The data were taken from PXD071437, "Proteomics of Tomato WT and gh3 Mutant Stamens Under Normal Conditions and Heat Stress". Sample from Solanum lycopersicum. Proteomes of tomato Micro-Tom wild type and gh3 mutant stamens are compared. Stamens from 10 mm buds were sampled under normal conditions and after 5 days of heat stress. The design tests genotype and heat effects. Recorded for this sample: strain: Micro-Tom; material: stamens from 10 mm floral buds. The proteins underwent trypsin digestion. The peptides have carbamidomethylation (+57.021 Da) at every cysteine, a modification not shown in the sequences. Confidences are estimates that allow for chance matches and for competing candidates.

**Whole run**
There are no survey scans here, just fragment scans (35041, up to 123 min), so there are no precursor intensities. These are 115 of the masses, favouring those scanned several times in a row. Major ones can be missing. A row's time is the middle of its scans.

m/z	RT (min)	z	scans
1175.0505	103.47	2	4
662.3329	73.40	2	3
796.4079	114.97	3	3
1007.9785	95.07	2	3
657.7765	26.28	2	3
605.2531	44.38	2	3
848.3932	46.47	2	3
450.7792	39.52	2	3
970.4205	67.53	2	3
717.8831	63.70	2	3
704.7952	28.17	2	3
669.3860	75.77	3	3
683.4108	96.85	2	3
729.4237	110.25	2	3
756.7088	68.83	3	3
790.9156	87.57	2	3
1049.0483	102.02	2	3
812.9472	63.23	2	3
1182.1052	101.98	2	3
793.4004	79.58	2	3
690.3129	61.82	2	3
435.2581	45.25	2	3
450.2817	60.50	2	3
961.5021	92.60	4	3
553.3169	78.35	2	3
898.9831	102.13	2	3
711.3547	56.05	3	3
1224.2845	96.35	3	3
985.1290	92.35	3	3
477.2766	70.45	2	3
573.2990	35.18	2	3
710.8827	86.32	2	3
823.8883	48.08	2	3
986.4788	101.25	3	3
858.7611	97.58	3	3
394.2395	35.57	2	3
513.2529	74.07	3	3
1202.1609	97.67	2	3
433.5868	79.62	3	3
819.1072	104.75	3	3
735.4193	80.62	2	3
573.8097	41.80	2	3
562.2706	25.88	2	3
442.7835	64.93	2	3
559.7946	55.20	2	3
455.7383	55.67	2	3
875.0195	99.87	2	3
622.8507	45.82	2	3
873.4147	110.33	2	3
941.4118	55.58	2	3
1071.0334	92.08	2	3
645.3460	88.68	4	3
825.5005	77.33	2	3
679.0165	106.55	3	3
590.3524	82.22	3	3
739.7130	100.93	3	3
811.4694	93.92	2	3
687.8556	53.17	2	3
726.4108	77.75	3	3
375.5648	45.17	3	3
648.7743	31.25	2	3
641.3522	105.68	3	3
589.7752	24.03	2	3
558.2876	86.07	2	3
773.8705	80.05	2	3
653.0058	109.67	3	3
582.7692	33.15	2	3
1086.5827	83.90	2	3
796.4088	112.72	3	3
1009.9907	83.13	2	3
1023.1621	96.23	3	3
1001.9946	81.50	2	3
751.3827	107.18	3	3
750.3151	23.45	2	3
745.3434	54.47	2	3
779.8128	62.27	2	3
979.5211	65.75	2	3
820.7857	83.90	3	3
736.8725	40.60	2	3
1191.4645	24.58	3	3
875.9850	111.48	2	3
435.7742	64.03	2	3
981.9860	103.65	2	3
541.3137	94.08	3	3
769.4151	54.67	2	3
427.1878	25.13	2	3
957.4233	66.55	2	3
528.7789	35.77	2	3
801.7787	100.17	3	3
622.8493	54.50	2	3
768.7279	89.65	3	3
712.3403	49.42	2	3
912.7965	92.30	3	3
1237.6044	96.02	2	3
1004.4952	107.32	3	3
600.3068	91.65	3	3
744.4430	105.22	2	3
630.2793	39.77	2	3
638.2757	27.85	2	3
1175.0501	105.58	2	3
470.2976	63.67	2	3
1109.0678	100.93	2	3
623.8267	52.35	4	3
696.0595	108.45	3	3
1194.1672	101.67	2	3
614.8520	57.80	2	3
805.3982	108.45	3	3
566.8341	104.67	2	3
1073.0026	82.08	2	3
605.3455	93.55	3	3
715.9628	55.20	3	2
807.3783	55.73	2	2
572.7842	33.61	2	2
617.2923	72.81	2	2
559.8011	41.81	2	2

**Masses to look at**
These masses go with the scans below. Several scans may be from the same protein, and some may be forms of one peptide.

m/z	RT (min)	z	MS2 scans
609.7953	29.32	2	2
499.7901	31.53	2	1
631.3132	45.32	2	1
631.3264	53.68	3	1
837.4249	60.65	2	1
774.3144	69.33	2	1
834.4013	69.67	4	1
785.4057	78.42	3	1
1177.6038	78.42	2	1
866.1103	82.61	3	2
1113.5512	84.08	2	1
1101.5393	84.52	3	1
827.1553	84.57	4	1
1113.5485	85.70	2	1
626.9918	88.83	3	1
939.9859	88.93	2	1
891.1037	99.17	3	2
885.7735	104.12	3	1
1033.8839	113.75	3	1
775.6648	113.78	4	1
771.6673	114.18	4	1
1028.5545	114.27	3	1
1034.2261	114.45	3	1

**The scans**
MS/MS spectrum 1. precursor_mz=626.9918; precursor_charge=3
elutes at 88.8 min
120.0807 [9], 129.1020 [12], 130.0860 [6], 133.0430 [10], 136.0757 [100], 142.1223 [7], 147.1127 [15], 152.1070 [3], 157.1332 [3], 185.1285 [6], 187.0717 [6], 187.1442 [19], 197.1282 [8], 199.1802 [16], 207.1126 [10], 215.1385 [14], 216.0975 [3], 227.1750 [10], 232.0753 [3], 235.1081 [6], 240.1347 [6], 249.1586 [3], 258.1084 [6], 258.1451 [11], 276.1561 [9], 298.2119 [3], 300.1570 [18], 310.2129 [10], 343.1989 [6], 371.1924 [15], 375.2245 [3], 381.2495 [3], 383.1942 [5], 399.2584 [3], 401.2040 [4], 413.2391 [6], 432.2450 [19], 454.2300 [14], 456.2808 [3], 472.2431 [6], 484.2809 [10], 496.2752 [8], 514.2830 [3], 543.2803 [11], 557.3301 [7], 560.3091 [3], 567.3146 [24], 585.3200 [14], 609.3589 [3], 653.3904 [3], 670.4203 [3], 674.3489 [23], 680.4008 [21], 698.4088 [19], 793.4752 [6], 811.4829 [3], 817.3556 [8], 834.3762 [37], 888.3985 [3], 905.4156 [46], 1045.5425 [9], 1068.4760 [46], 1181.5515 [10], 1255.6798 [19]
Peptide call: LTLADALIYACNQGVEK (confidence 99%)
Source protein: Leucine aminopeptidase A1, chloroplastic (LAPA1, Q10712) (or a close relative)
Identified fragments:
immonium Y 136.0757
y9 1068.4760
y8 905.4156
y7 834.3762
b6-H2O 567.3146
y6 674.3489
b7-H2O 680.4008
b7 698.4088
y4 432.2450
a2 187.1442
internal-LAD 300.1570
internal-LI-CO 199.1802
internal-LADA 371.1924
y1 147.1127
b2 215.1385
b6 585.3200
y1-H2O 129.1020
y2-H2O 258.1451
y5-NH3 543.2803
immonium C(cam) 133.0430
internal-LI 227.1750
internal-YA-CO 207.1126
y10 1181.5515
b3-H2O 310.2129
y2 276.1561
b5-H2O 496.2752
b2-H2O 197.1282
y7-NH3 817.3556
a6 557.3301
internal-ADA 258.1084
y1-NH3 130.0860
internal-LA 185.1285
internal-AD 187.0717
internal-DALI 413.2391
internal-YA 235.1081
b8-H2O 793.4752
internal-TLAD 401.2040
b5 514.2830
internal-ALI 298.2119
b4 399.2584
b8 811.4829
y5 560.3091
b4-H2O 381.2495
y8-NH3 888.3985
internal-AC 232.0753
y3 375.2245
internal-LA-CO 157.1332

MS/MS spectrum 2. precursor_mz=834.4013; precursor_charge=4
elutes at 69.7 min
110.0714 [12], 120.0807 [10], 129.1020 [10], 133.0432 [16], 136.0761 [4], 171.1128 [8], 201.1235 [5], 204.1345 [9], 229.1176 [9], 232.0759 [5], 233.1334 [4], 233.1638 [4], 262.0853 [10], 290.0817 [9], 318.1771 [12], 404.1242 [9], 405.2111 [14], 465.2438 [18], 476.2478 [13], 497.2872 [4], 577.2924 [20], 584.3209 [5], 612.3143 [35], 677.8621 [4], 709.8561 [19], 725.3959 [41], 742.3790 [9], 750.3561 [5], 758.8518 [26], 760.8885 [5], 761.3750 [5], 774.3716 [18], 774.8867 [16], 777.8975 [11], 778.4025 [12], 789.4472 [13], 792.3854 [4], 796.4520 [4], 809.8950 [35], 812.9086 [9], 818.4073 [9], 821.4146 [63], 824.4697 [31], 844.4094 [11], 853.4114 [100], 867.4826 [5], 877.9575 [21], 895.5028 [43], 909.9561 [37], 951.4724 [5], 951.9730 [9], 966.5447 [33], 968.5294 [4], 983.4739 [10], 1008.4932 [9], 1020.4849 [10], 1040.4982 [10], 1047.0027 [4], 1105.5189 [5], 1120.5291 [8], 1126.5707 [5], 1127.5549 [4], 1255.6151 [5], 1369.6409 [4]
Peptide call: VEVHFIVAACENM(ox)ISAEGM(ox)RPGDIVTASNGK (confidence 99%)
Source protein: Leucine aminopeptidase A1, chloroplastic (LAPA1, Q10712) (or a close relative)
Identified fragments:
y17 2+ 853.4114
y17-CH4SO 2+ 821.4146
b8 895.5028
b6 725.3959
y18 2+ 909.9561
y16 2+ 809.8950
b5 612.3143
b9 966.5447
b7 824.4697
b13 2+ 758.8518
y18-CH4SO 2+ 877.9575
y6 577.2924
y14 2+ 709.8561
b4 465.2438
y15 2+ 774.3716
immonium C(cam) 133.0432
y4 405.2111
y8 789.4472
y5 476.2478
y16-CH4SO 2+ iso1 778.4025
immonium H 110.0714
y3 318.1771
y16-CH4SO 2+ 777.8975
y17-H2O 2+ 844.4094
immonium F 120.0807
y1-H2O 129.1020
internal-NM(ox) 262.0853
y20 2+ 1040.4982
y19 2+ 983.4739
y2 204.1345
b2 229.1176
y20-CH4SO 2+ 1008.4932
y19-CH4SO 2+ iso1 951.9730
y15-CH4SO 2+ 742.3790
prec-CH4SO 4+ 818.4073
internal-CEN 404.1242
internal-CE 290.0817
internal-VA 171.1128
b10 1126.5707
y19-CH4SO 2+ 951.4724
b11 1255.6151
a2 201.1235
internal-AC 232.0759
a5 584.3209
internal-VHFI 497.2872
b12 1369.6409
y14-CH4SO 2+ 677.8621

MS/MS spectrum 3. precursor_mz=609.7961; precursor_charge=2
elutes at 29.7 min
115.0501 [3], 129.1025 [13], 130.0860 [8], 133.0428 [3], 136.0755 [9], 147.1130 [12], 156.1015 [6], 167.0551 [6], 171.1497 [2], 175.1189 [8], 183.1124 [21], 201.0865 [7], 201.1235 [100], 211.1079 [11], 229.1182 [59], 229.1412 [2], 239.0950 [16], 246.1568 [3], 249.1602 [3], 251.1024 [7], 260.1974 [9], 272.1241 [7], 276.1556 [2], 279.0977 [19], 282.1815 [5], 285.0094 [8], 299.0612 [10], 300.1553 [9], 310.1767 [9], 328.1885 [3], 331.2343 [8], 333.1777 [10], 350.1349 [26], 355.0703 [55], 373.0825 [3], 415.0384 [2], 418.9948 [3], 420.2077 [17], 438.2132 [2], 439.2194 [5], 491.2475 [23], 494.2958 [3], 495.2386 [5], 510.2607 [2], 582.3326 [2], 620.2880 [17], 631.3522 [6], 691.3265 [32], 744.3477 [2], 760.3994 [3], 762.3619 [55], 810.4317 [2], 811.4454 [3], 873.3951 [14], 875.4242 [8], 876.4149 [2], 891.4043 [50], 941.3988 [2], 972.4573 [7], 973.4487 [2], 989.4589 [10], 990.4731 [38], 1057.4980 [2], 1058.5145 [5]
Peptide call: EVVEAAEASGEK (confidence 99%)
Source protein: Leucine aminopeptidase A1, chloroplastic (LAPA1, Q10712)
Identified fragments:
a2 201.1235
b2 229.1182
y8 762.3619
y9 891.4043
y10 990.4731
y7 691.3265
y5 491.2475
y4 420.2077
y6 620.2880
y9-H2O 873.3951
y1-H2O 129.1025
y1 147.1130
b2-H2O 211.1079
y3 333.1777
b3-H2O 310.1767
internal-VEA 300.1553
y1-NH3 130.0860
y10-H2O 972.4573
internal-EA 201.0865
internal-EAA 272.1241
b4-H2O 439.2194
b3 328.1885
y10-NH3 973.4487
y2 276.1556
y8-H2O 744.3477
b5-H2O 510.2607

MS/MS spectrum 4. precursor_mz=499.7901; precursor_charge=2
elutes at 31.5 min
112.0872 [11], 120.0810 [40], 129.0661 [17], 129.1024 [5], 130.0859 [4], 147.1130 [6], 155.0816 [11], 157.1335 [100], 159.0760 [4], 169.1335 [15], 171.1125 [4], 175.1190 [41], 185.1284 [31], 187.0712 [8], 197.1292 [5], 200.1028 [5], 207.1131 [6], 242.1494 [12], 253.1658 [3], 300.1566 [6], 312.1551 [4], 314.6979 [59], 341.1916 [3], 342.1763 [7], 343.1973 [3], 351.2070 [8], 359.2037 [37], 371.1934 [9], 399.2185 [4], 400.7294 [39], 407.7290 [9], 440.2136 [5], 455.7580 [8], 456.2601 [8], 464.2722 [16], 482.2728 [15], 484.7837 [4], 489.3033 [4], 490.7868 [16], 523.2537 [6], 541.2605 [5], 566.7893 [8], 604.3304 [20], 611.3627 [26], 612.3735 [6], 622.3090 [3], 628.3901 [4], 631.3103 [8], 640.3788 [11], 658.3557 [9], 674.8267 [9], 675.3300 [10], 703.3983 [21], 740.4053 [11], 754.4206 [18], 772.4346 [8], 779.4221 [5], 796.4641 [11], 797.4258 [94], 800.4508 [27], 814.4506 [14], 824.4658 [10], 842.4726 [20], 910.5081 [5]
Peptide call: ALGEIRPSR (confidence 99%)
Source protein: Leucine aminopeptidase A1, chloroplastic (LAPA1, Q10712) (or a close relative)
Identified fragments:
a2 157.1335
y7-NH3 797.4258
y5 2+ 314.6979
y1 175.1190
y3 359.2037
b2 185.1284
y5-NH3 611.3627
prec-H2O 2+ 490.7868
y8 2+ 464.2722
y7 814.4506
b3 242.1494
y6-NH3 740.4053
immonium R-NH3 112.0872
a8 796.4641
b6 640.3788
b8 824.4658
b4 371.1934
y7 2+ 407.7290
internal-GE 187.0712
internal-GEIR 456.2601
y8-NH3 2+ 455.7580
y3-NH3 342.1763
internal-LGE 300.1566
y8-NH3 910.5081
internal-GE-CO 159.0760
y7-NH3 2+ 399.2185
internal-LG 171.1125
y5 628.3901
y3-H2O 341.1916
a4 343.1973

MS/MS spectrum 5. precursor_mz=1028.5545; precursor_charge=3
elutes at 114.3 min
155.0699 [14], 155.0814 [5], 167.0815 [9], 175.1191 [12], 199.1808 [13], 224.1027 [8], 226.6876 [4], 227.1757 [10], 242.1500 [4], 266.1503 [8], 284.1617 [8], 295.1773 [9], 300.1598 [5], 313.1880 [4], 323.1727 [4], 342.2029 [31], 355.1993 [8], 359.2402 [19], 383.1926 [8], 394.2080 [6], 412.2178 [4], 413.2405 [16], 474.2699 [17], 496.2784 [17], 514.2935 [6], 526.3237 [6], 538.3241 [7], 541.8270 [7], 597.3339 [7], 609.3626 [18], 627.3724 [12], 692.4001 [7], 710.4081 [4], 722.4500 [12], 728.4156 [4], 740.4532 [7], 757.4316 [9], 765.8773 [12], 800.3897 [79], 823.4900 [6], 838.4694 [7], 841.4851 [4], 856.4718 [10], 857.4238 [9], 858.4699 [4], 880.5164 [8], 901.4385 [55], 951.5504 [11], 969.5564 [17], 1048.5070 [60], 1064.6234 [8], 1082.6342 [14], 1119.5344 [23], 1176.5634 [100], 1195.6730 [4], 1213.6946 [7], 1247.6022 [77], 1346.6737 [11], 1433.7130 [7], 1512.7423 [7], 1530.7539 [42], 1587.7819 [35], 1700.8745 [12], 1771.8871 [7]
Peptide call: IIDLATLTGAIMVALGPSVAGAFTPNDDLAR (confidence 98%)
Source protein: Leucine aminopeptidase A1, chloroplastic (LAPA1, Q10712)
Identified fragments:
y11 1176.5634
y7 800.3897
y12 1247.6022
y9 1048.5070
y8 901.4385
y15 1530.7539
y16 1587.7819
b3 342.2029
y10 1119.5344
y3 359.2402
b6-H2O 609.3626
y4 474.2699
b10 969.5564
internal-IDLA 413.2405
b11 1082.6342
a2 199.1808
y15 2+ 765.8773
b7-H2O 722.4500
b6 627.3724
y17 1700.8745
y1 175.1191
b10-H2O 951.5504
y13 1346.6737
b2 227.1757
internal-PSV-H2O 266.1503
internal-LGPS 355.1993
b11-H2O 1064.6234
b9-H2O 880.5164
internal-PSV 284.1617
y18 1771.8871
y15-H2O 1512.7423
b7 740.4532
b12 1213.6946
y14 1433.7130
b8-H2O 823.4900
b5 526.3237
internal-GP 155.0814
b12-H2O 1195.6730
internal-GAI 242.1500
internal-PSVAG 412.2178

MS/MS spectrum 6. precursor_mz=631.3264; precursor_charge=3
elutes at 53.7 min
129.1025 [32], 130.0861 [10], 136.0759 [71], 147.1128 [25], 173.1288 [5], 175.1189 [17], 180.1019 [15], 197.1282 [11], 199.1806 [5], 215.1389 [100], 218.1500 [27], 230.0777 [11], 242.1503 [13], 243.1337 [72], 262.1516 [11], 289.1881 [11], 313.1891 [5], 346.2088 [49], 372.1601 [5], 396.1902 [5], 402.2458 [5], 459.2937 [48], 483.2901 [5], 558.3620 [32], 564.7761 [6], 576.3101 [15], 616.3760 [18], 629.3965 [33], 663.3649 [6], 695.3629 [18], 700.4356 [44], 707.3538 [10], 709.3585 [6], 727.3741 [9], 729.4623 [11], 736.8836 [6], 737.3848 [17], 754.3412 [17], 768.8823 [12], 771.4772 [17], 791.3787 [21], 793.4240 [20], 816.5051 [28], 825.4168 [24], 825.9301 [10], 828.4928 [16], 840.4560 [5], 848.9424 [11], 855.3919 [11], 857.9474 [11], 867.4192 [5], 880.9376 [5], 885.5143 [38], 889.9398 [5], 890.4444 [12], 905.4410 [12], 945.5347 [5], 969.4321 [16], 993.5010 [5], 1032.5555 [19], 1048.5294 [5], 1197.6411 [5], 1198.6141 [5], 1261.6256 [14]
Peptide call: IELM(ox)KNDM(ox)GGAAAVLGAAK (confidence 99%)
Source protein: Leucine aminopeptidase A1, chloroplastic (LAPA1, Q10712) (or a close relative)
Identified fragments:
a2 215.1389
b2 243.1337
y4 346.2088
y5 459.2937
y8 700.4356
y11 885.5143
y7 629.3965
y6 558.3620
y1-H2O 129.1025
y2 218.1500
y1 147.1128
y17 2+ 825.4168
y17-CH4SO 2+ 793.4240
y12 1032.5555
y15 2+ 695.3629
y9 771.4772
y10 828.4928
y14 1261.6256
internal-AAV 242.1503
y16 2+ 768.8823
y18-CH4SO 2+ 857.9474
internal-ND 230.0777
y3 289.1881
y1-NH3 130.0861
b6-H2O 727.3741
y16-CH4SO 2+ 736.8836
y15-CH4SO 2+ 663.3649
internal-AAAV 313.1891
y18-H2O 2+ 880.9376
y18 2+ 889.9398

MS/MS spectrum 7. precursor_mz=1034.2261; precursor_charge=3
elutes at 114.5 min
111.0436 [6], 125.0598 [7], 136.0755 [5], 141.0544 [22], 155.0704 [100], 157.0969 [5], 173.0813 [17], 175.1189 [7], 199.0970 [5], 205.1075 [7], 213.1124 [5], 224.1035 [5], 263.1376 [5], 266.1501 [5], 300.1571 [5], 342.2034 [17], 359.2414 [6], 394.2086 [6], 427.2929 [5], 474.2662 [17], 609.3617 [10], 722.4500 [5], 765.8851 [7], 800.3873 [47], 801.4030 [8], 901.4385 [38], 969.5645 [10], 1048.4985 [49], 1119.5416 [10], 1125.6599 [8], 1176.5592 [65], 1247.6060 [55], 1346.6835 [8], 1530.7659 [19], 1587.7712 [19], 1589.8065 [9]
Peptide call: IIDLATLTGAIM(ox)VALGPSVAGAFTPNDDLAR isolated at M+1 (confidence 90%)
Source protein: Leucine aminopeptidase A1, chloroplastic (LAPA1, Q10712)
Identified fragments:
y11 1176.5592
y12 1247.6060
y9 1048.4985
y7 800.3873
y8 901.4385
y15 1530.7659
y16 1587.7712
b3 342.2034
y4 474.2662
y10 1119.5416
b6-H2O 609.3617
b10 969.5645
y13 1346.6835
y15 2+ 765.8851
y1 175.1189
y3 359.2414
b7-H2O 722.4500
internal-DLA 300.1571

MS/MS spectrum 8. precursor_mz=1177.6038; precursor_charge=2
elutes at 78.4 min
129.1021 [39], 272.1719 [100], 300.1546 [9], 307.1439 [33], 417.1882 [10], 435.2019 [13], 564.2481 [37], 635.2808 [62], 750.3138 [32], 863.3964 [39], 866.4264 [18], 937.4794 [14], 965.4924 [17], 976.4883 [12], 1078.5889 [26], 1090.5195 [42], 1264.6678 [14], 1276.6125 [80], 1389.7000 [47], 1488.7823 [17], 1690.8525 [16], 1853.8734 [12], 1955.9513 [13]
Peptide call: KIASTYSDVISVNILDAEQCK (confidence 99%)
Source protein: Leucine aminopeptidase A1, chloroplastic (LAPA1, Q10712) (or a close relative)
Identified fragments:
y11 1276.6125
y5 635.2808
y12 1389.7000
y9 1090.5195
y1-H2O 129.1021
y7 863.3964
y4 564.2481
y2 307.1439
y6 750.3138
b10 1078.5889
b8 866.4264
b9 965.4924
y13 1488.7823
y15 1690.8525
b12 1264.6678
y3 435.2019
y16 1853.8734
y8 976.4883
internal-LDA 300.1546

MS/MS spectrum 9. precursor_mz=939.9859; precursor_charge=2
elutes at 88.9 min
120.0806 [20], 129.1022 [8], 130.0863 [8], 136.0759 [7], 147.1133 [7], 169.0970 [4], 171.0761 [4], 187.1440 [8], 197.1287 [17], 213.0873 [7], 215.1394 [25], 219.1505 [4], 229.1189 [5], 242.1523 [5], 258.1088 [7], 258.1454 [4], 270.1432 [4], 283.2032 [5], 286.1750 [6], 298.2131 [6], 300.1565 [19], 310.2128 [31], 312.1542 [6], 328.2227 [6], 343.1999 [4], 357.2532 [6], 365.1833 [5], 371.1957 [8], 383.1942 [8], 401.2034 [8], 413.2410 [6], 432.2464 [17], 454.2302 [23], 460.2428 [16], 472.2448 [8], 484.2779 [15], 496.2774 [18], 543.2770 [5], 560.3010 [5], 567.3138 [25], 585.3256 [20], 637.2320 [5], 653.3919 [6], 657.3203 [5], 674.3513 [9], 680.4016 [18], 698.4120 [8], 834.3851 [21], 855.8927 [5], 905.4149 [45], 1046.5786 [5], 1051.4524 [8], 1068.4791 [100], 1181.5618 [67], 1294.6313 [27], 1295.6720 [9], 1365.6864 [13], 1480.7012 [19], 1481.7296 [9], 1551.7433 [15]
Same neutral mass as scan 1, in a different charge state and at about the same time. The peaks in common include that scan's y1, y4, y5, y6, y7, y8, y9 and y10.
Peptide call: LTLADALIYACNQGVEK (confidence 99%)
Source protein: Leucine aminopeptidase A1, chloroplastic (LAPA1, Q10712) (or a close relative)
Identified fragments:
y9 1068.4791
y10 1181.5618
y8 905.4149
b3-H2O 310.2128
y11 1294.6313
b2 215.1394
b6-H2O 567.3138
y7 834.3851
b6 585.3256
internal-LAD 300.1565
y13 1480.7012
b5-H2O 496.2774
b7-H2O 680.4016
b2-H2O 197.1287
y4 432.2464
y14 1551.7433
y12 1365.6864
y6 674.3513
internal-TLAD 401.2034
y1-H2O 129.1022
internal-LADA 371.1957
y9-NH3 1051.4524
b7 698.4120
y1-NH3 130.0863
a2 187.1440
immonium Y 136.0759
internal-ADA 258.1088
y1 147.1133
b3 328.2227
internal-DALI 413.2410
internal-ALI 298.2131
internal-TLA 286.1750
y5 560.3010
internal-VE 229.1189
y5-NH3 543.2770
y6-NH3 657.3203
y2-H2O 258.1454

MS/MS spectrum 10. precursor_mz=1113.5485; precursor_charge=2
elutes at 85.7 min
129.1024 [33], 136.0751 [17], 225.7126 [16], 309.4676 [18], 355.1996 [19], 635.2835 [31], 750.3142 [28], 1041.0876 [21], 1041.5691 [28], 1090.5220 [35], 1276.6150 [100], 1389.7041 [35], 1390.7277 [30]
Compared with scan 8, this peptide measures about 128.11 Da lighter. Shared peaks include scan 8's y5, y6, y9, y11 and y12.
Peptide call: IASTYSDVISVNILDAEQCK (confidence 90%)
Source protein: Leucine aminopeptidase A1, chloroplastic (LAPA1, Q10712) (or a close relative)
Identified fragments:
y11 1276.6150
y12 1389.7041
y9 1090.5220
y1-H2O 129.1024
y5 635.2835
y6 750.3142
b4-H2O 355.1996
immonium Y 136.0751

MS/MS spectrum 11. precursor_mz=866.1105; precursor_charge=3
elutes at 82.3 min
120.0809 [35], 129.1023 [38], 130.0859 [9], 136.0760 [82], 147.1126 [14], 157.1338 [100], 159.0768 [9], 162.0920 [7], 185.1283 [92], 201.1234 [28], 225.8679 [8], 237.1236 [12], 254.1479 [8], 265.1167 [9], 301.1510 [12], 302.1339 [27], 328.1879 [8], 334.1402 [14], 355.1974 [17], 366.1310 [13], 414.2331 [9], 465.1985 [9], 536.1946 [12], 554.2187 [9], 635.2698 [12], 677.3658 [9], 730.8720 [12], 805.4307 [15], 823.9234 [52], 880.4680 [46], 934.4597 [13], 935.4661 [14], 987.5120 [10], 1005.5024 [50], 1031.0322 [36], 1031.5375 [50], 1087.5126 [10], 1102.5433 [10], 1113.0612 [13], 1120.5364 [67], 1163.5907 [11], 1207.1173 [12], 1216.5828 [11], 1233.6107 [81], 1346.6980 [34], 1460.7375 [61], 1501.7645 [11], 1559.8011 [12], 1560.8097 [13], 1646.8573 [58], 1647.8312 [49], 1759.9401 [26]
Relative to scan 10, the neutral mass is about 370.23 Da heavier. Shifted by that mass: that scan's y5 to 1005.5024 (y8 here), y6 to 1120.5364 (y9 here), y9 to 1460.7375 (y12 here), y11 to 1646.8573 (y14 here), y12 to 1759.9401 (y15 here).
Peptide call: IASTYSDVISVNILDAEQCKELK (confidence 99%)
Source protein: Leucine aminopeptidase A1, chloroplastic (LAPA1, Q10712) (or a close relative)
Identified fragments:
a2 157.1338
b2 185.1283
immonium Y 136.0760
y10 1233.6107
y9 1120.5364
y12 1460.7375
y14 1646.8573
y14 2+ 823.9234
y8 1005.5024
y18 2+ iso1 1031.5375
y15 2+ 880.4680
y1-H2O 129.1023
y18 2+ 1031.0322
y11 1346.6980
internal-IS 201.1234
internal-SDV 302.1339
y15 1759.9401
b4-H2O 355.1974
y6 805.4307
y7 iso1 935.4661
y1 147.1126
internal-YSD 366.1310
y7 934.4597
y13 iso1 1560.8097
internal-TY-CO 237.1236
y12 2+ 730.8720
y13 1559.8011
internal-SVN 301.1510
y10-NH3 1216.5828
y17 2+ 987.5120
y5 677.3658
internal-AS 159.0768
internal-TY 265.1167
y1-NH3 130.0859
internal-YSDV 465.1985
internal-ISVN 414.2331
internal-DVI 328.1879
b3-H2O 254.1479

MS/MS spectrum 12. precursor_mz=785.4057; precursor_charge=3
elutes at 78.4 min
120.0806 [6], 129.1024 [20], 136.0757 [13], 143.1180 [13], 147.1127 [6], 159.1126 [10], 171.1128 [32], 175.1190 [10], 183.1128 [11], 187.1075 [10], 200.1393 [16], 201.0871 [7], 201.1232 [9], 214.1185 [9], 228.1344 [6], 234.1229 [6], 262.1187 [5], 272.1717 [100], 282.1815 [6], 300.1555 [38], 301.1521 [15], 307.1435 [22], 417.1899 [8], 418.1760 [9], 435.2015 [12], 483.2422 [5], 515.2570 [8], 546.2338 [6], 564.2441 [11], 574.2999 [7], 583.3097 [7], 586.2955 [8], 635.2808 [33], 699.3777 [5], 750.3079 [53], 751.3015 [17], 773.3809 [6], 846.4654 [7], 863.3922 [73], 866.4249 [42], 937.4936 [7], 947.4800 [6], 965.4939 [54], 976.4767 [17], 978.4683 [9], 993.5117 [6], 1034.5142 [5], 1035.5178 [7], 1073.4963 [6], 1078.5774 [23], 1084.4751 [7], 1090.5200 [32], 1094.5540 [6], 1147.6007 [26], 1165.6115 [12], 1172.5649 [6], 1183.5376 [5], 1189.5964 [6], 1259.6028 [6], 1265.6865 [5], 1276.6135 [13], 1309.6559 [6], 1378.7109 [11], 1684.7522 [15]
The same neutral mass as scan 8, in a different charge state and at about the same time. Shared peaks include scan 8's y3, y4, y5, y6, y7, y8, y9 and y11.
Peptide call: KIASTYSDVISVNILDAEQCK (confidence 98%)
Source protein: Leucine aminopeptidase A1, chloroplastic (LAPA1, Q10712) (or a close relative)
Identified fragments:
y7 863.3922
b9 965.4939
y6 750.3079
b8 866.4249
internal-LDA 300.1555
y5 635.2808
y9 1090.5200
b11-H2O 1147.6007
b10 1078.5774
y2 307.1435
y1-H2O 129.1024
y8 976.4767
internal-NI-CO 200.1393
internal-SVN 301.1521
immonium Y 136.0757
y11 1276.6135
y3 435.2015
b11 1165.6115
b13 1378.7109
internal-IS-H2O 183.1128
y4 564.2441
internal-SV 187.1075
internal-SV-CO 159.1126
y3-NH3 418.1760
internal-VN 214.1185
internal-IS 201.1232
y3-H2O 417.1899
y10-H2O 2+ 586.2955
a9 937.4936
b11 2+ 583.3097
b11-H2O 2+ 574.2999
internal-AE 201.0871
y11-NH3 1259.6028
internal-NI 228.1344
y9-NH3 1073.4963
b9-H2O 947.4800
y4-H2O 546.2338
y10-NH3 1172.5649
y10 1189.5964
y1 147.1127
Probable second peptide in the scan: NFSQTFFLAPQDR, charge 2, m/z 785.89; its peaks: y1 175.1190, b2 262.1187, y4 515.2570, y6 699.3777, y8 993.5117, y11 1309.6559

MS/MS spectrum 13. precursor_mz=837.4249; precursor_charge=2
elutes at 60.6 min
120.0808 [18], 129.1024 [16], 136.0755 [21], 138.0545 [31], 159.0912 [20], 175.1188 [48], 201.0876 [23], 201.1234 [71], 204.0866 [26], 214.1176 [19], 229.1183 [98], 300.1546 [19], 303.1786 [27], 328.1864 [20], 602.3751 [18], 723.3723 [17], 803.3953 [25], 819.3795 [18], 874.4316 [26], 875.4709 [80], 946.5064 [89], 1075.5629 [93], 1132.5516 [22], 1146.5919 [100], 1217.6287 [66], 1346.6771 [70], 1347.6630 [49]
Against scan 3, the neutral mass is about 455.26 Da heavier. Recurring here: that scan's b2 and b3. Shifted by that mass: that scan's y1 to 602.3751 (y4 here), y4 to 875.4709 (y7 here), y5 to 946.5064 (y8 here), y6 to 1075.5629 (y9 here), y7 to 1146.5919 (y10 here).
Peptide call: EVVEAAEASGEKLWR (confidence 99%)
Source protein: Leucine aminopeptidase A1, chloroplastic (LAPA1, Q10712)
Identified fragments:
y10 1146.5919
b2 229.1183
y9 1075.5629
y8 946.5064
y7 875.4709
a2 201.1234
y12 1346.6771
y11 1217.6287
y1 175.1188
internal-EA 201.0876
b3 328.1864
immonium W 159.0912
internal-VEA 300.1546
y4 602.3751
y13 2+ 723.3723

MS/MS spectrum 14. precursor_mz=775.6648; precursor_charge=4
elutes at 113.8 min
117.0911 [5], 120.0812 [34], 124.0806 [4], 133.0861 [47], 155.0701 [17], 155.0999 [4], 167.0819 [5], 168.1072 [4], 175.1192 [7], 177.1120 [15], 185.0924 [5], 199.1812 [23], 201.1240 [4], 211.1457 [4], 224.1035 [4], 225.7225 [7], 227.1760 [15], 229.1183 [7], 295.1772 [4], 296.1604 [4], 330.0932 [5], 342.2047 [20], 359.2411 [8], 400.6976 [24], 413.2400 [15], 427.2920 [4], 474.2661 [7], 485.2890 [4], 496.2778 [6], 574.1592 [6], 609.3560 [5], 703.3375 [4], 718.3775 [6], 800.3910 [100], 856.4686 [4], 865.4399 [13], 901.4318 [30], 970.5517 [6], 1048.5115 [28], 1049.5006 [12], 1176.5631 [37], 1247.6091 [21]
Compared with scan 5, this peptide measures about 15.99 Da heavier. The peaks in common include scan 5's y1, y3, y4, y7, y8, y9, y11 and y12.
Peptide call: IIDLATLTGAIM(ox)VALGPSVAGAFTPNDDLAR (confidence 90%)
Source protein: Leucine aminopeptidase A1, chloroplastic (LAPA1, Q10712)
Identified fragments:
y7 800.3910
y11 1176.5631
immonium F 120.0812
y8 901.4318
y9 1048.5115
y7 2+ 400.6976
a2 199.1812
y12 1247.6091
b3 342.2047
internal-IDLA 413.2400
b2 227.1760
y3 359.2411
y1 175.1192
y4 474.2661
internal-ID 229.1183
internal-PS 185.0924
internal-PS-H2O 167.0819
b6-H2O 609.3560
y6 703.3375
internal-ID-CO 201.1240

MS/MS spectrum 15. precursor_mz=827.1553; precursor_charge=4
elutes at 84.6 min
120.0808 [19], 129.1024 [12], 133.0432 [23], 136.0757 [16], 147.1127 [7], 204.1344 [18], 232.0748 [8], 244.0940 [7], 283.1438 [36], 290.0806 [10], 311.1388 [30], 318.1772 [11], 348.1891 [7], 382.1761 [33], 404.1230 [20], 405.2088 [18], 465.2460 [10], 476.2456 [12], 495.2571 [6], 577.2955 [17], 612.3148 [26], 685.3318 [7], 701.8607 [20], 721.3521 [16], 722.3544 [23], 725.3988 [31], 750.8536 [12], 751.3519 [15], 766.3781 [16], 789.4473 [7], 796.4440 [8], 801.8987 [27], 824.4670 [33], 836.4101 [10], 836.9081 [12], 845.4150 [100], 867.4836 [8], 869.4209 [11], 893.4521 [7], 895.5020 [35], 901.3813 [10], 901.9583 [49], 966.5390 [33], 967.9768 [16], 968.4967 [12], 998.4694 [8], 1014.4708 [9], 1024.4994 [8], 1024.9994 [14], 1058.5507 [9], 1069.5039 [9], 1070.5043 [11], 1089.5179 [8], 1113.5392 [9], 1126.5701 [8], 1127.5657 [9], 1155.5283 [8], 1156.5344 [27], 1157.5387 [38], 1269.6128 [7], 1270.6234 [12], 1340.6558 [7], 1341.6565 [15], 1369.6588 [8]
Peptide call: VEVHFIVAACENMISAEGMRPGDIVTASNGK isolated at M+3 (confidence 99%)
Source protein: Leucine aminopeptidase A1, chloroplastic (LAPA1, Q10712) (or a close relative)
Identified fragments:
y17 2+ 845.4150
y18 2+ 901.9583
b8 895.5020
b9 966.5390
b7 824.4670
b6 725.3988
y16 2+ 801.8987
b5 612.3148
immonium C(cam) 133.0432
y14 2+ 701.8607
internal-CEN 404.1230
immonium F 120.0808
y2 204.1344
y4 405.2088
y6 577.2955
y15 2+ 766.3781
b13 2+ iso1 751.3519
a12 1341.6565
y20 2+ iso1 1024.9994
y17-NH3 2+ 836.9081
y1-H2O 129.1024
b13 2+ 750.8536
y5 476.2456
y3 318.1772
internal-CE 290.0806
y17-H2O 2+ 836.4101
b4 465.2460
y11 1058.5507
b10 iso1 1127.5657
b10 1126.5701
internal-AC 232.0748
b12 1369.6588
y20 2+ 1024.4994
y18-NH3 2+ 893.4521
y8 789.4473
b12 2+ 685.3318
internal-EN 244.0940
y1 147.1127

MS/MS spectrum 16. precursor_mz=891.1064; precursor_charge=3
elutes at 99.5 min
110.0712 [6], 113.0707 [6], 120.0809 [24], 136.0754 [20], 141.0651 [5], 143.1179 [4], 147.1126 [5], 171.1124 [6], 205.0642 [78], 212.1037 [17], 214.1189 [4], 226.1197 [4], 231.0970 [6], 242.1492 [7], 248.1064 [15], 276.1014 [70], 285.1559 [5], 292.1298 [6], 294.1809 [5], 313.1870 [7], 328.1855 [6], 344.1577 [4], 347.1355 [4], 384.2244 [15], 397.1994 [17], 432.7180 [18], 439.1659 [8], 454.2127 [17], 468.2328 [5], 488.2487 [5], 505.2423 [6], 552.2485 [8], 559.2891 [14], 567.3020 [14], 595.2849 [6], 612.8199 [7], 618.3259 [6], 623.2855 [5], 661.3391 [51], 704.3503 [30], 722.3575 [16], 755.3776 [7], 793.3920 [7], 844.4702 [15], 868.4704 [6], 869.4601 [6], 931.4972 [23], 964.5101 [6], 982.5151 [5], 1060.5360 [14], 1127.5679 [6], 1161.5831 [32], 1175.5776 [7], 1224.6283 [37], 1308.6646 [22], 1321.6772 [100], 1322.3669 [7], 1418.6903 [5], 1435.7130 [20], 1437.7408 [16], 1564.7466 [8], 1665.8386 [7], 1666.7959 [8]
Peptide call: M(ox)GAYLAVAAAATENPPYFIHLCFK (confidence 99%)
Source protein: Leucine aminopeptidase A1, chloroplastic (LAPA1, Q10712) (or a close relative)
Identified fragments:
y10 1321.6772
b2 205.0642
b3 276.1014
y10 2+ 661.3391
y9 1224.6283
y5 704.3503
immonium F 120.0809
y11 1435.7130
immonium Y 136.0754
y3 454.2127
b3-CH4SO 212.1037
b7 722.3575
a3 248.1064
y19 2+ 1060.5360
y4 567.3020
b6-CH4SO 559.2891
b4 439.1659
b5 552.2485
y12 1564.7466
internal-AVAA 313.1870
internal-AVA 242.1492
b8 793.3920
y9 2+ 612.8199
internal-PPYF 505.2423
y7 964.5101
internal-TE 231.0970
internal-GAY 292.1298
y8 1127.5679
internal-AV 171.1124
internal-PPYFI 618.3259
immonium H 110.0712
y11-NH3 1418.6903
b5-CH4SO 488.2487
internal-AAAA 285.1559
b6 623.2855
y1 147.1126
y2 294.1809
b2-CH4SO 141.0651
internal-AV-CO 143.1179
internal-AAA 214.1189

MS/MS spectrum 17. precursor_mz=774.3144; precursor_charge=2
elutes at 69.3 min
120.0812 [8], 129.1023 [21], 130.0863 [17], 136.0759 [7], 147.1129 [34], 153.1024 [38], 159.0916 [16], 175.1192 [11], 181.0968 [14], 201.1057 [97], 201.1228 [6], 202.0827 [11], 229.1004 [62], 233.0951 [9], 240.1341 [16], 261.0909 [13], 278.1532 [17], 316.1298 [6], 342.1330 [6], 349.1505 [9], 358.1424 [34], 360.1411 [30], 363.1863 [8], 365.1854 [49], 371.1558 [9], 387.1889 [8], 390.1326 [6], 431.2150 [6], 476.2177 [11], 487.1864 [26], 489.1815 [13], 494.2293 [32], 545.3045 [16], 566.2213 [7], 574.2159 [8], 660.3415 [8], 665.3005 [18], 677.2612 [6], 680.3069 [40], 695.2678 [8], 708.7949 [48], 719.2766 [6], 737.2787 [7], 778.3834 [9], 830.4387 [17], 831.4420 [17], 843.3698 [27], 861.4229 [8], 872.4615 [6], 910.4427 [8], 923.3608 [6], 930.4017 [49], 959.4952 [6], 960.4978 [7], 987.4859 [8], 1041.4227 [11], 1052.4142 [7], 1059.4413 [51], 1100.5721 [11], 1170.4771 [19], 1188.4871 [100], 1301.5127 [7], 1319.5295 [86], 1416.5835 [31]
Peptide call: MPMEESYWESMK (confidence 99%)
Source protein: Leucine aminopeptidase A1, chloroplastic (LAPA1, Q10712) (or a close relative)
Identified fragments:
y9 1188.4871
a2 201.1057
y10 1319.5295
b2 229.1004
y8 1059.4413
y3 365.1854
y7 930.4017
y11 2+ 708.7949
y5 680.3069
internal-PME 358.1424
y1 147.1129
y4 494.2293
y11 1416.5835
b3 360.1411
y6 843.3698
internal-PMEE 487.1864
y1-H2O 129.1023
y9-H2O 1170.4771
y1-NH3 130.0863
y2 278.1532
immonium W 159.0916
internal-ME 261.0909
b4 489.1815
y4-H2O 476.2177
internal-ME-CO 233.0951
internal-PMEES 574.2159
internal-ESYW 566.2213
y10-H2O 1301.5127
internal-PMEESY 737.2787
immonium Y 136.0759
internal-MEE 390.1326
b3-H2O 342.1330
internal-WE 316.1298

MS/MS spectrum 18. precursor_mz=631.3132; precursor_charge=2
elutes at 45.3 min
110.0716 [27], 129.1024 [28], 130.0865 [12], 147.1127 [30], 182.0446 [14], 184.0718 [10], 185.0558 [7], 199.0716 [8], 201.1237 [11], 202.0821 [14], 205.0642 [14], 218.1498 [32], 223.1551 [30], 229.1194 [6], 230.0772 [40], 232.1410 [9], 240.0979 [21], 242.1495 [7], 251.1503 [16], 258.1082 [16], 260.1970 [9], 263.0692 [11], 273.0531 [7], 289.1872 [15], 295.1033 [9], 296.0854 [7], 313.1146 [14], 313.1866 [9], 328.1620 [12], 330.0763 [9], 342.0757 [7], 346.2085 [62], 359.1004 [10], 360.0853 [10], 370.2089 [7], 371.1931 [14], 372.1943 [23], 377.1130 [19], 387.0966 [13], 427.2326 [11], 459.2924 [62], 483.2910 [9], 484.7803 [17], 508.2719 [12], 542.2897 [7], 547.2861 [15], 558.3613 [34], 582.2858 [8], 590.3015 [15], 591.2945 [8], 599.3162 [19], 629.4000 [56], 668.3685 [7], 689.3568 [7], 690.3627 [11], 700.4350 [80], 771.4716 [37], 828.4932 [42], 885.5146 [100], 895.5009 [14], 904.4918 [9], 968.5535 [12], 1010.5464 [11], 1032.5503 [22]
Compared with scan 6, the neutral mass is about 630.35 Da lighter. The peaks in common include that scan's y5, y6, y7, y8, y9, y10, y11 and y12.
Peptide call: NDM(ox)GGAAAVLGAAK (confidence 99%)
Source protein: Leucine aminopeptidase A1, chloroplastic (LAPA1, Q10712) (or a close relative)
Identified fragments:
y11 885.5146
y8 700.4350
y4 346.2085
y5 459.2924
y7 629.4000
y10 828.4932
b2 230.0772
y9 771.4716
y6 558.3613
y2 218.1498
y1 147.1127
y1-H2O 129.1024
y12 1032.5503
b3 377.1130
prec-CH4SO 2+ 599.3162
y3 289.1872
a2 202.0821
b3-CH4SO 313.1146
internal-M(ox)G 205.0642
y1-NH3 130.0865
y12-CH4SO 968.5535
internal-DM(ox) 263.0692
y2-NH3 201.1237
b3-H2O 359.1004
b3-NH3 360.0853
internal-AAAV 313.1866
internal-AAV 242.1495

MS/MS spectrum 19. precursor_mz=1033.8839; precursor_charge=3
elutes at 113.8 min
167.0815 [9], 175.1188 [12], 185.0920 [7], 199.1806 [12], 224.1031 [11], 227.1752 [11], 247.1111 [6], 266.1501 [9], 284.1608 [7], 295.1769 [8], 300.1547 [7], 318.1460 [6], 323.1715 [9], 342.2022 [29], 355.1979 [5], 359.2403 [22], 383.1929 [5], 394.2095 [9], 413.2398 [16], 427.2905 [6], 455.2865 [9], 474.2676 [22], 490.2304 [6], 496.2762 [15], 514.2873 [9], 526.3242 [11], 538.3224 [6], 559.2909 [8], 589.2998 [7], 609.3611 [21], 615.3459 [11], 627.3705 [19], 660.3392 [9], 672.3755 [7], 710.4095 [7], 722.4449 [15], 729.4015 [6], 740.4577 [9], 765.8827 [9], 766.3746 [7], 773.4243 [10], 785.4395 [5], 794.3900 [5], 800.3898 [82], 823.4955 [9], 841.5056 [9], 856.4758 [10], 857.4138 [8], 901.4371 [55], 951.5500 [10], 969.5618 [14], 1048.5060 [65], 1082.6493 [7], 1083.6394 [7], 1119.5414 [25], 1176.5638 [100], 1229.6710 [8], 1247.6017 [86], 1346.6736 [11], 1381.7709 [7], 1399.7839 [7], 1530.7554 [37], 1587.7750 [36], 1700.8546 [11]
The same neutral mass as scan 14, at another charge and at about the same time. The peaks in common include that scan's y1, y3, y4, y7, y8, y9, y11 and y12.
Peptide call: IIDLATLTGAIM(ox)VALGPSVAGAFTPNDDLAR (confidence 99%)
Source protein: Leucine aminopeptidase A1, chloroplastic (LAPA1, Q10712)
Identified fragments:
y11 1176.5638
y12 1247.6017
y7 800.3898
y9 1048.5060
y8 901.4371
y15 1530.7554
y16 1587.7750
b3 342.2022
y10 1119.5414
y3 359.2403
y4 474.2676
b6-H2O 609.3611
b6 627.3705
internal-IDLA 413.2398
b7-H2O 722.4449
b10 969.5618
y1 175.1188
a2 199.1806
b5 526.3242
b2 227.1752
y17 1700.8546
y13 1346.6736
b10-H2O 951.5500
b8-H2O 823.4955
internal-PS-H2O 167.0815
y15 2+ 765.8827
b8 841.5056
b7 740.4577
internal-PSV-H2O 266.1501
b4 455.2865
b12 1229.6710
internal-PSV 284.1608
y5 589.2998
b11 1082.6493
internal-PS 185.0920
b14-H2O 1381.7709
internal-DLA 300.1547
b14 1399.7839
internal-M(ox)VA 318.1460
a4 427.2905
internal-M(ox)V 247.1111
internal-LGPS 355.1979
y16 2+ 794.3900

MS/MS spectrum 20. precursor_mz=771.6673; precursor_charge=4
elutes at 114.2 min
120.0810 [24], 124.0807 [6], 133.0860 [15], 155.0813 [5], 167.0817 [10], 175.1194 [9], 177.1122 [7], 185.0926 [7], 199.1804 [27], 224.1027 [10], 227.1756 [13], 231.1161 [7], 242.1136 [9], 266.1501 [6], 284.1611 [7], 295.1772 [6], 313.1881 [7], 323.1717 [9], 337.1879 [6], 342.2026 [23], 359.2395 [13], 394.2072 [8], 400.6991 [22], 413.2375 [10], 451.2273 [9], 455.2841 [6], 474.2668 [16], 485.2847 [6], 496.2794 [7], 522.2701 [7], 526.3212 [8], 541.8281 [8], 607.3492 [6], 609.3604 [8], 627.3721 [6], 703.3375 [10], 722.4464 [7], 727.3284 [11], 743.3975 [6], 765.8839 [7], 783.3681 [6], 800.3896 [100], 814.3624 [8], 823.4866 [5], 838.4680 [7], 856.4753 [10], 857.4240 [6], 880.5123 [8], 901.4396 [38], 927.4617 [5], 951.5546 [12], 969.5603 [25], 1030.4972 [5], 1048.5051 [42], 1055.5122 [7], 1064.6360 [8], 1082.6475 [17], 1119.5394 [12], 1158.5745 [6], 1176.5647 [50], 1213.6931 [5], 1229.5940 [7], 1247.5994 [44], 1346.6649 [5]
Same neutral mass as scan 5, at another charge and at about the same time. The peaks in common include scan 5's y7, y8, y9, y10, y11, y12, y13 and y15 2+.
Peptide call: IIDLATLTGAIMVALGPSVAGAFTPNDDLAR (confidence 99%)
Source protein: Leucine aminopeptidase A1, chloroplastic (LAPA1, Q10712)
Identified fragments:
y7 800.3896
y11 1176.5647
y12 1247.5994
y9 1048.5051
y8 901.4396
a2 199.1804
b10 969.5603
immonium F 120.0810
b3 342.2026
y7 2+ 400.6991
b11 1082.6475
y4 474.2668
y3 359.2395
b2 227.1756
b10-H2O 951.5546
y10 1119.5394
internal-IDLA 413.2375
internal-GPS-H2O 224.1027
internal-PS-H2O 167.0817
y6 703.3375
y8 2+ 451.2273
internal-GPS 242.1136
y1 175.1194
b5 526.3212
b6-H2O 609.3604
b11-H2O 1064.6360
b9-H2O 880.5123
internal-PSV 284.1611
b7-H2O 722.4464
y15 2+ 765.8839
y12-H2O 1229.5940
internal-MV 231.1161
internal-PS 185.0926
b6 627.3721
y7-NH3 783.3681
y30 4+ 743.3975
internal-PSV-H2O 266.1501
b4 455.2841
b12 1213.6931
b8-H2O 823.4866
y13 1346.6649
y9-H2O 1030.4972
internal-GP 155.0813

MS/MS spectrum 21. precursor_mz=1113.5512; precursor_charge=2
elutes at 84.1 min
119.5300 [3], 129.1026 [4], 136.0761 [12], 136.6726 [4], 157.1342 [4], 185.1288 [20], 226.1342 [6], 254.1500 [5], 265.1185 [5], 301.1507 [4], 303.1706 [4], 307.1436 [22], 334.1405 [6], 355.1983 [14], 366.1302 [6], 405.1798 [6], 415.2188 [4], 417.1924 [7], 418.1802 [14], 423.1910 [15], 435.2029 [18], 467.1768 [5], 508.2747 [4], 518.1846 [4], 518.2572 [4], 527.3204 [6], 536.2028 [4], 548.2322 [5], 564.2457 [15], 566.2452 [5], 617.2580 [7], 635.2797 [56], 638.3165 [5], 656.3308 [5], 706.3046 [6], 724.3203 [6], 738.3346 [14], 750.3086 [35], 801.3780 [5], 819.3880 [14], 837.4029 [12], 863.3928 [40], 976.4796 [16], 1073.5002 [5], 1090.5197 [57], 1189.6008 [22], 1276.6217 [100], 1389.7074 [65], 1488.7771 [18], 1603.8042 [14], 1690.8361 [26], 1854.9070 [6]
Same precursor as scan 10, but 2 min earlier. The peaks in common include scan 10's y5, y6, y9, y11 and y12.
Peptide call: IASTYSDVISVNILDAEQCK (confidence 99%)
Source protein: Leucine aminopeptidase A1, chloroplastic (LAPA1, Q10712) (or a close relative)
Identified fragments:
y11 1276.6217
y12 1389.7074
y9 1090.5197
y5 635.2797
y7 863.3928
y6 750.3086
y15 1690.8361
y10 1189.6008
y2 307.1436
b2 185.1288
y3 435.2029
y13 1488.7771
y8 976.4796
y4 564.2457
internal-ASTY 423.1910
b7 738.3346
b8-H2O 819.3880
y3-NH3 418.1802
y14 1603.8042
b4-H2O 355.1983
immonium Y 136.0761
b8 837.4029
y3-H2O 417.1924
internal-YSD 366.1302
y9-NH3 1073.5002
internal-TYSD 467.1768
internal-TY 265.1185
b3-H2O 254.1500
b5-H2O 518.2572
y1-H2O 129.1026
internal-SDVI 415.2188
a2 157.1342
internal-SVN 301.1507

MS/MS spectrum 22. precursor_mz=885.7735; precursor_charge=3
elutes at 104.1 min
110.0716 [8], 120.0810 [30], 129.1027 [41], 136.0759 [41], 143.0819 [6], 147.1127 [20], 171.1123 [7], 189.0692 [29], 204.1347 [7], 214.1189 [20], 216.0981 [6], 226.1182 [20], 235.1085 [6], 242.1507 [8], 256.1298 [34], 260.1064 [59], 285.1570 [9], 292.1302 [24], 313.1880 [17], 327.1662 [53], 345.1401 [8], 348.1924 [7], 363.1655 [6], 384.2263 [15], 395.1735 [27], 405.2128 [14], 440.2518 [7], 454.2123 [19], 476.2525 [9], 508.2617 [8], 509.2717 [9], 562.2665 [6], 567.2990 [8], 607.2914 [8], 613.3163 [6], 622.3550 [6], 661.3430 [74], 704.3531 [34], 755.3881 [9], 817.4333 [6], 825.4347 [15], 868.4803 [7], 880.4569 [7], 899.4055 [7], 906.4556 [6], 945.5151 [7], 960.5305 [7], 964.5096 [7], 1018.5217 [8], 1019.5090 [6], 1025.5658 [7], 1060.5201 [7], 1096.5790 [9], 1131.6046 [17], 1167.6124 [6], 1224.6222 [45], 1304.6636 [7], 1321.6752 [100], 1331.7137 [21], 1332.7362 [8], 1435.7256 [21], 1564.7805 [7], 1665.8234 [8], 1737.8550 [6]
Against scan 16, the neutral mass is about 16.00 Da lighter. Shared peaks include that scan's y3, y4, y5, y7, y9, y10, y10 2+ and y11. Shifted by that mass: that scan's b2 to 189.0692, b3 to 260.1064, b6 to 607.2914.
Peptide call: MGAYLAVAAAATENPPYFIHLCFK (confidence 99%)
Source protein: Leucine aminopeptidase A1, chloroplastic (LAPA1, Q10712) (or a close relative)
Identified fragments:
y10 1321.6752
y10 2+ 661.3430
b3 260.1064
y9 1224.6222
y1-H2O 129.1027
immonium Y 136.0759
y5 704.3531
immonium F 120.0810
b2 189.0692
internal-GAY 292.1302
y11 1435.7256
y1 147.1127
internal-AAA 214.1189
y3 454.2123
internal-AVAA 313.1880
internal-GAYL 405.2128
internal-AAAA 285.1570
internal-PPYFIH 755.3881
y4 567.2990
internal-AVA 242.1507
immonium H 110.0716
b6 607.2914
y13 1665.8234
internal-TEN 345.1401
internal-AYL 348.1924
y7 964.5096
internal-AV 171.1123
y10-NH3 1304.6636
internal-AA 143.0819
y6 817.4333
internal-AY 235.1085

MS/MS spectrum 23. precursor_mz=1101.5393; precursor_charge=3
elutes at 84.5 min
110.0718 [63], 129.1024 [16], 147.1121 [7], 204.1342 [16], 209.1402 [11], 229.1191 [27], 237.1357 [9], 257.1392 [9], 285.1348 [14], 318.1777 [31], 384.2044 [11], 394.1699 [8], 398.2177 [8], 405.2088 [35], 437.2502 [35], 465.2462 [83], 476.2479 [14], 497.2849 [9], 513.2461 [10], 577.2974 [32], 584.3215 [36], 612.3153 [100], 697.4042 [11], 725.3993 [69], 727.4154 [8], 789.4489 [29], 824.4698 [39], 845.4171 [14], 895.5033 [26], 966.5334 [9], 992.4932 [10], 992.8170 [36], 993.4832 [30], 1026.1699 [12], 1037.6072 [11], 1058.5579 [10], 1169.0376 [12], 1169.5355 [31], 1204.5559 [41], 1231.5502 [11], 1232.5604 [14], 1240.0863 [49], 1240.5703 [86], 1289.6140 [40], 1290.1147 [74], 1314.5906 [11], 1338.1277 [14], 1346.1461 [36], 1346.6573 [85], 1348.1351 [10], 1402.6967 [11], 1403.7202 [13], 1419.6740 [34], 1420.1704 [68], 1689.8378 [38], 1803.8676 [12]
Relative to scan 2, this peptide measures about 31.98 Da lighter. The peaks in common include that scan's b8, b9, y2, y3, y4, y5, y6 and y8.
Peptide call: VEVHFIVAACENMISAEGMRPGDIVTASNGK (confidence 99%)
Source protein: Leucine aminopeptidase A1, chloroplastic (LAPA1, Q10712) (or a close relative)
Identified fragments:
b5 612.3153
y26 2+ iso1 1346.6573
b4 465.2462
y25 2+ iso1 1290.1147
b6 725.3993
y27 2+ iso1 1420.1704
immonium H 110.0718
y24 2+ 1240.0863
y23 2+ 1204.5559
y25 2+ 1289.6140
b7 824.4698
y17 1689.8378
y26 2+ 1346.1461
a5 584.3215
a4 437.2502
y4 405.2088
y27 2+ 1419.6740
y6 577.2974
y3 318.1777
y22 2+ iso1 1169.5355
y8 789.4489
b2 229.1191
b8 895.5033
y1-H2O 129.1024
y2 204.1342
y17 2+ 845.4171
y5 476.2479
internal-HF 285.1348
y22 2+ 1169.0376
internal-VHF 384.2044
internal-VH-CO 209.1402
y24-NH3 2+ 1231.5502
y14 1402.6967
a6 697.4042
y11 1058.5579
internal-EVHF 513.2461
b9 966.5334
internal-VH 237.1357
internal-HF-CO 257.1392
internal-VHFI 497.2849
internal-HFI 398.2177
y1 147.1121

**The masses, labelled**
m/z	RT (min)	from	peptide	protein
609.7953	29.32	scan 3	EVVEAAEASGEK	LAPA1
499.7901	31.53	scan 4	ALGEIRPSR	LAPA1 (or a close relative)
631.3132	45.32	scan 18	NDM(ox)GGAAAVLGAAK	LAPA1 (or a close relative)
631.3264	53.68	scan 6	IELM(ox)KNDM(ox)GGAAAVLGAAK	LAPA1 (or a close relative)
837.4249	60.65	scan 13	EVVEAAEASGEKLWR	LAPA1
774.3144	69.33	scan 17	MPMEESYWESMK	LAPA1 (or a close relative)
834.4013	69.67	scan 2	VEVHFIVAACENM(ox)ISAEGM(ox)RPGDIVTASNGK	LAPA1 (or a close relative)
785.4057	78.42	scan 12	KIASTYSDVISVNILDAEQCK	LAPA1 (or a close relative)
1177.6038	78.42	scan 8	KIASTYSDVISVNILDAEQCK	LAPA1 (or a close relative)
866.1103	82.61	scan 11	IASTYSDVISVNILDAEQCKELK	LAPA1 (or a close relative)
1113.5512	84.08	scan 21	IASTYSDVISVNILDAEQCK	LAPA1 (or a close relative)
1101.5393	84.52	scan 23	VEVHFIVAACENMISAEGMRPGDIVTASNGK	LAPA1 (or a close relative)
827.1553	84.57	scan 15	VEVHFIVAACENMISAEGMRPGDIVTASNGK isolated at M+3	LAPA1 (or a close relative)
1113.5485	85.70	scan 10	IASTYSDVISVNILDAEQCK	LAPA1 (or a close relative)
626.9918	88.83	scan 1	LTLADALIYACNQGVEK	LAPA1 (or a close relative)
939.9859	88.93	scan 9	LTLADALIYACNQGVEK	LAPA1 (or a close relative)
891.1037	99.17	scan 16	M(ox)GAYLAVAAAATENPPYFIHLCFK	LAPA1 (or a close relative)
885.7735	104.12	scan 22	MGAYLAVAAAATENPPYFIHLCFK	LAPA1 (or a close relative)
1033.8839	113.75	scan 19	IIDLATLTGAIM(ox)VALGPSVAGAFTPNDDLAR	LAPA1
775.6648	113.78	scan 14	IIDLATLTGAIM(ox)VALGPSVAGAFTPNDDLAR	LAPA1
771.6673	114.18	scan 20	IIDLATLTGAIMVALGPSVAGAFTPNDDLAR	LAPA1
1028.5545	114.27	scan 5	IIDLATLTGAIMVALGPSVAGAFTPNDDLAR	LAPA1
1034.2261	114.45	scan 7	IIDLATLTGAIM(ox)VALGPSVAGAFTPNDDLAR isolated at M+1	LAPA1

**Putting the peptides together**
- Scans 1, 2, 3, 4, 5, 6, 7, 8, 9, 10, 11, 12, 13, 14, 15, 16, 17, 18, 19, 20, 21, 22 and 23: 13 peptides of Leucine aminopeptidase A1, chloroplastic (LAPA1, Q10712). These scans cover residues 280-327, 361-419 and 432-506 of its 571 residues. 10 of the peptides could also come from a close relative.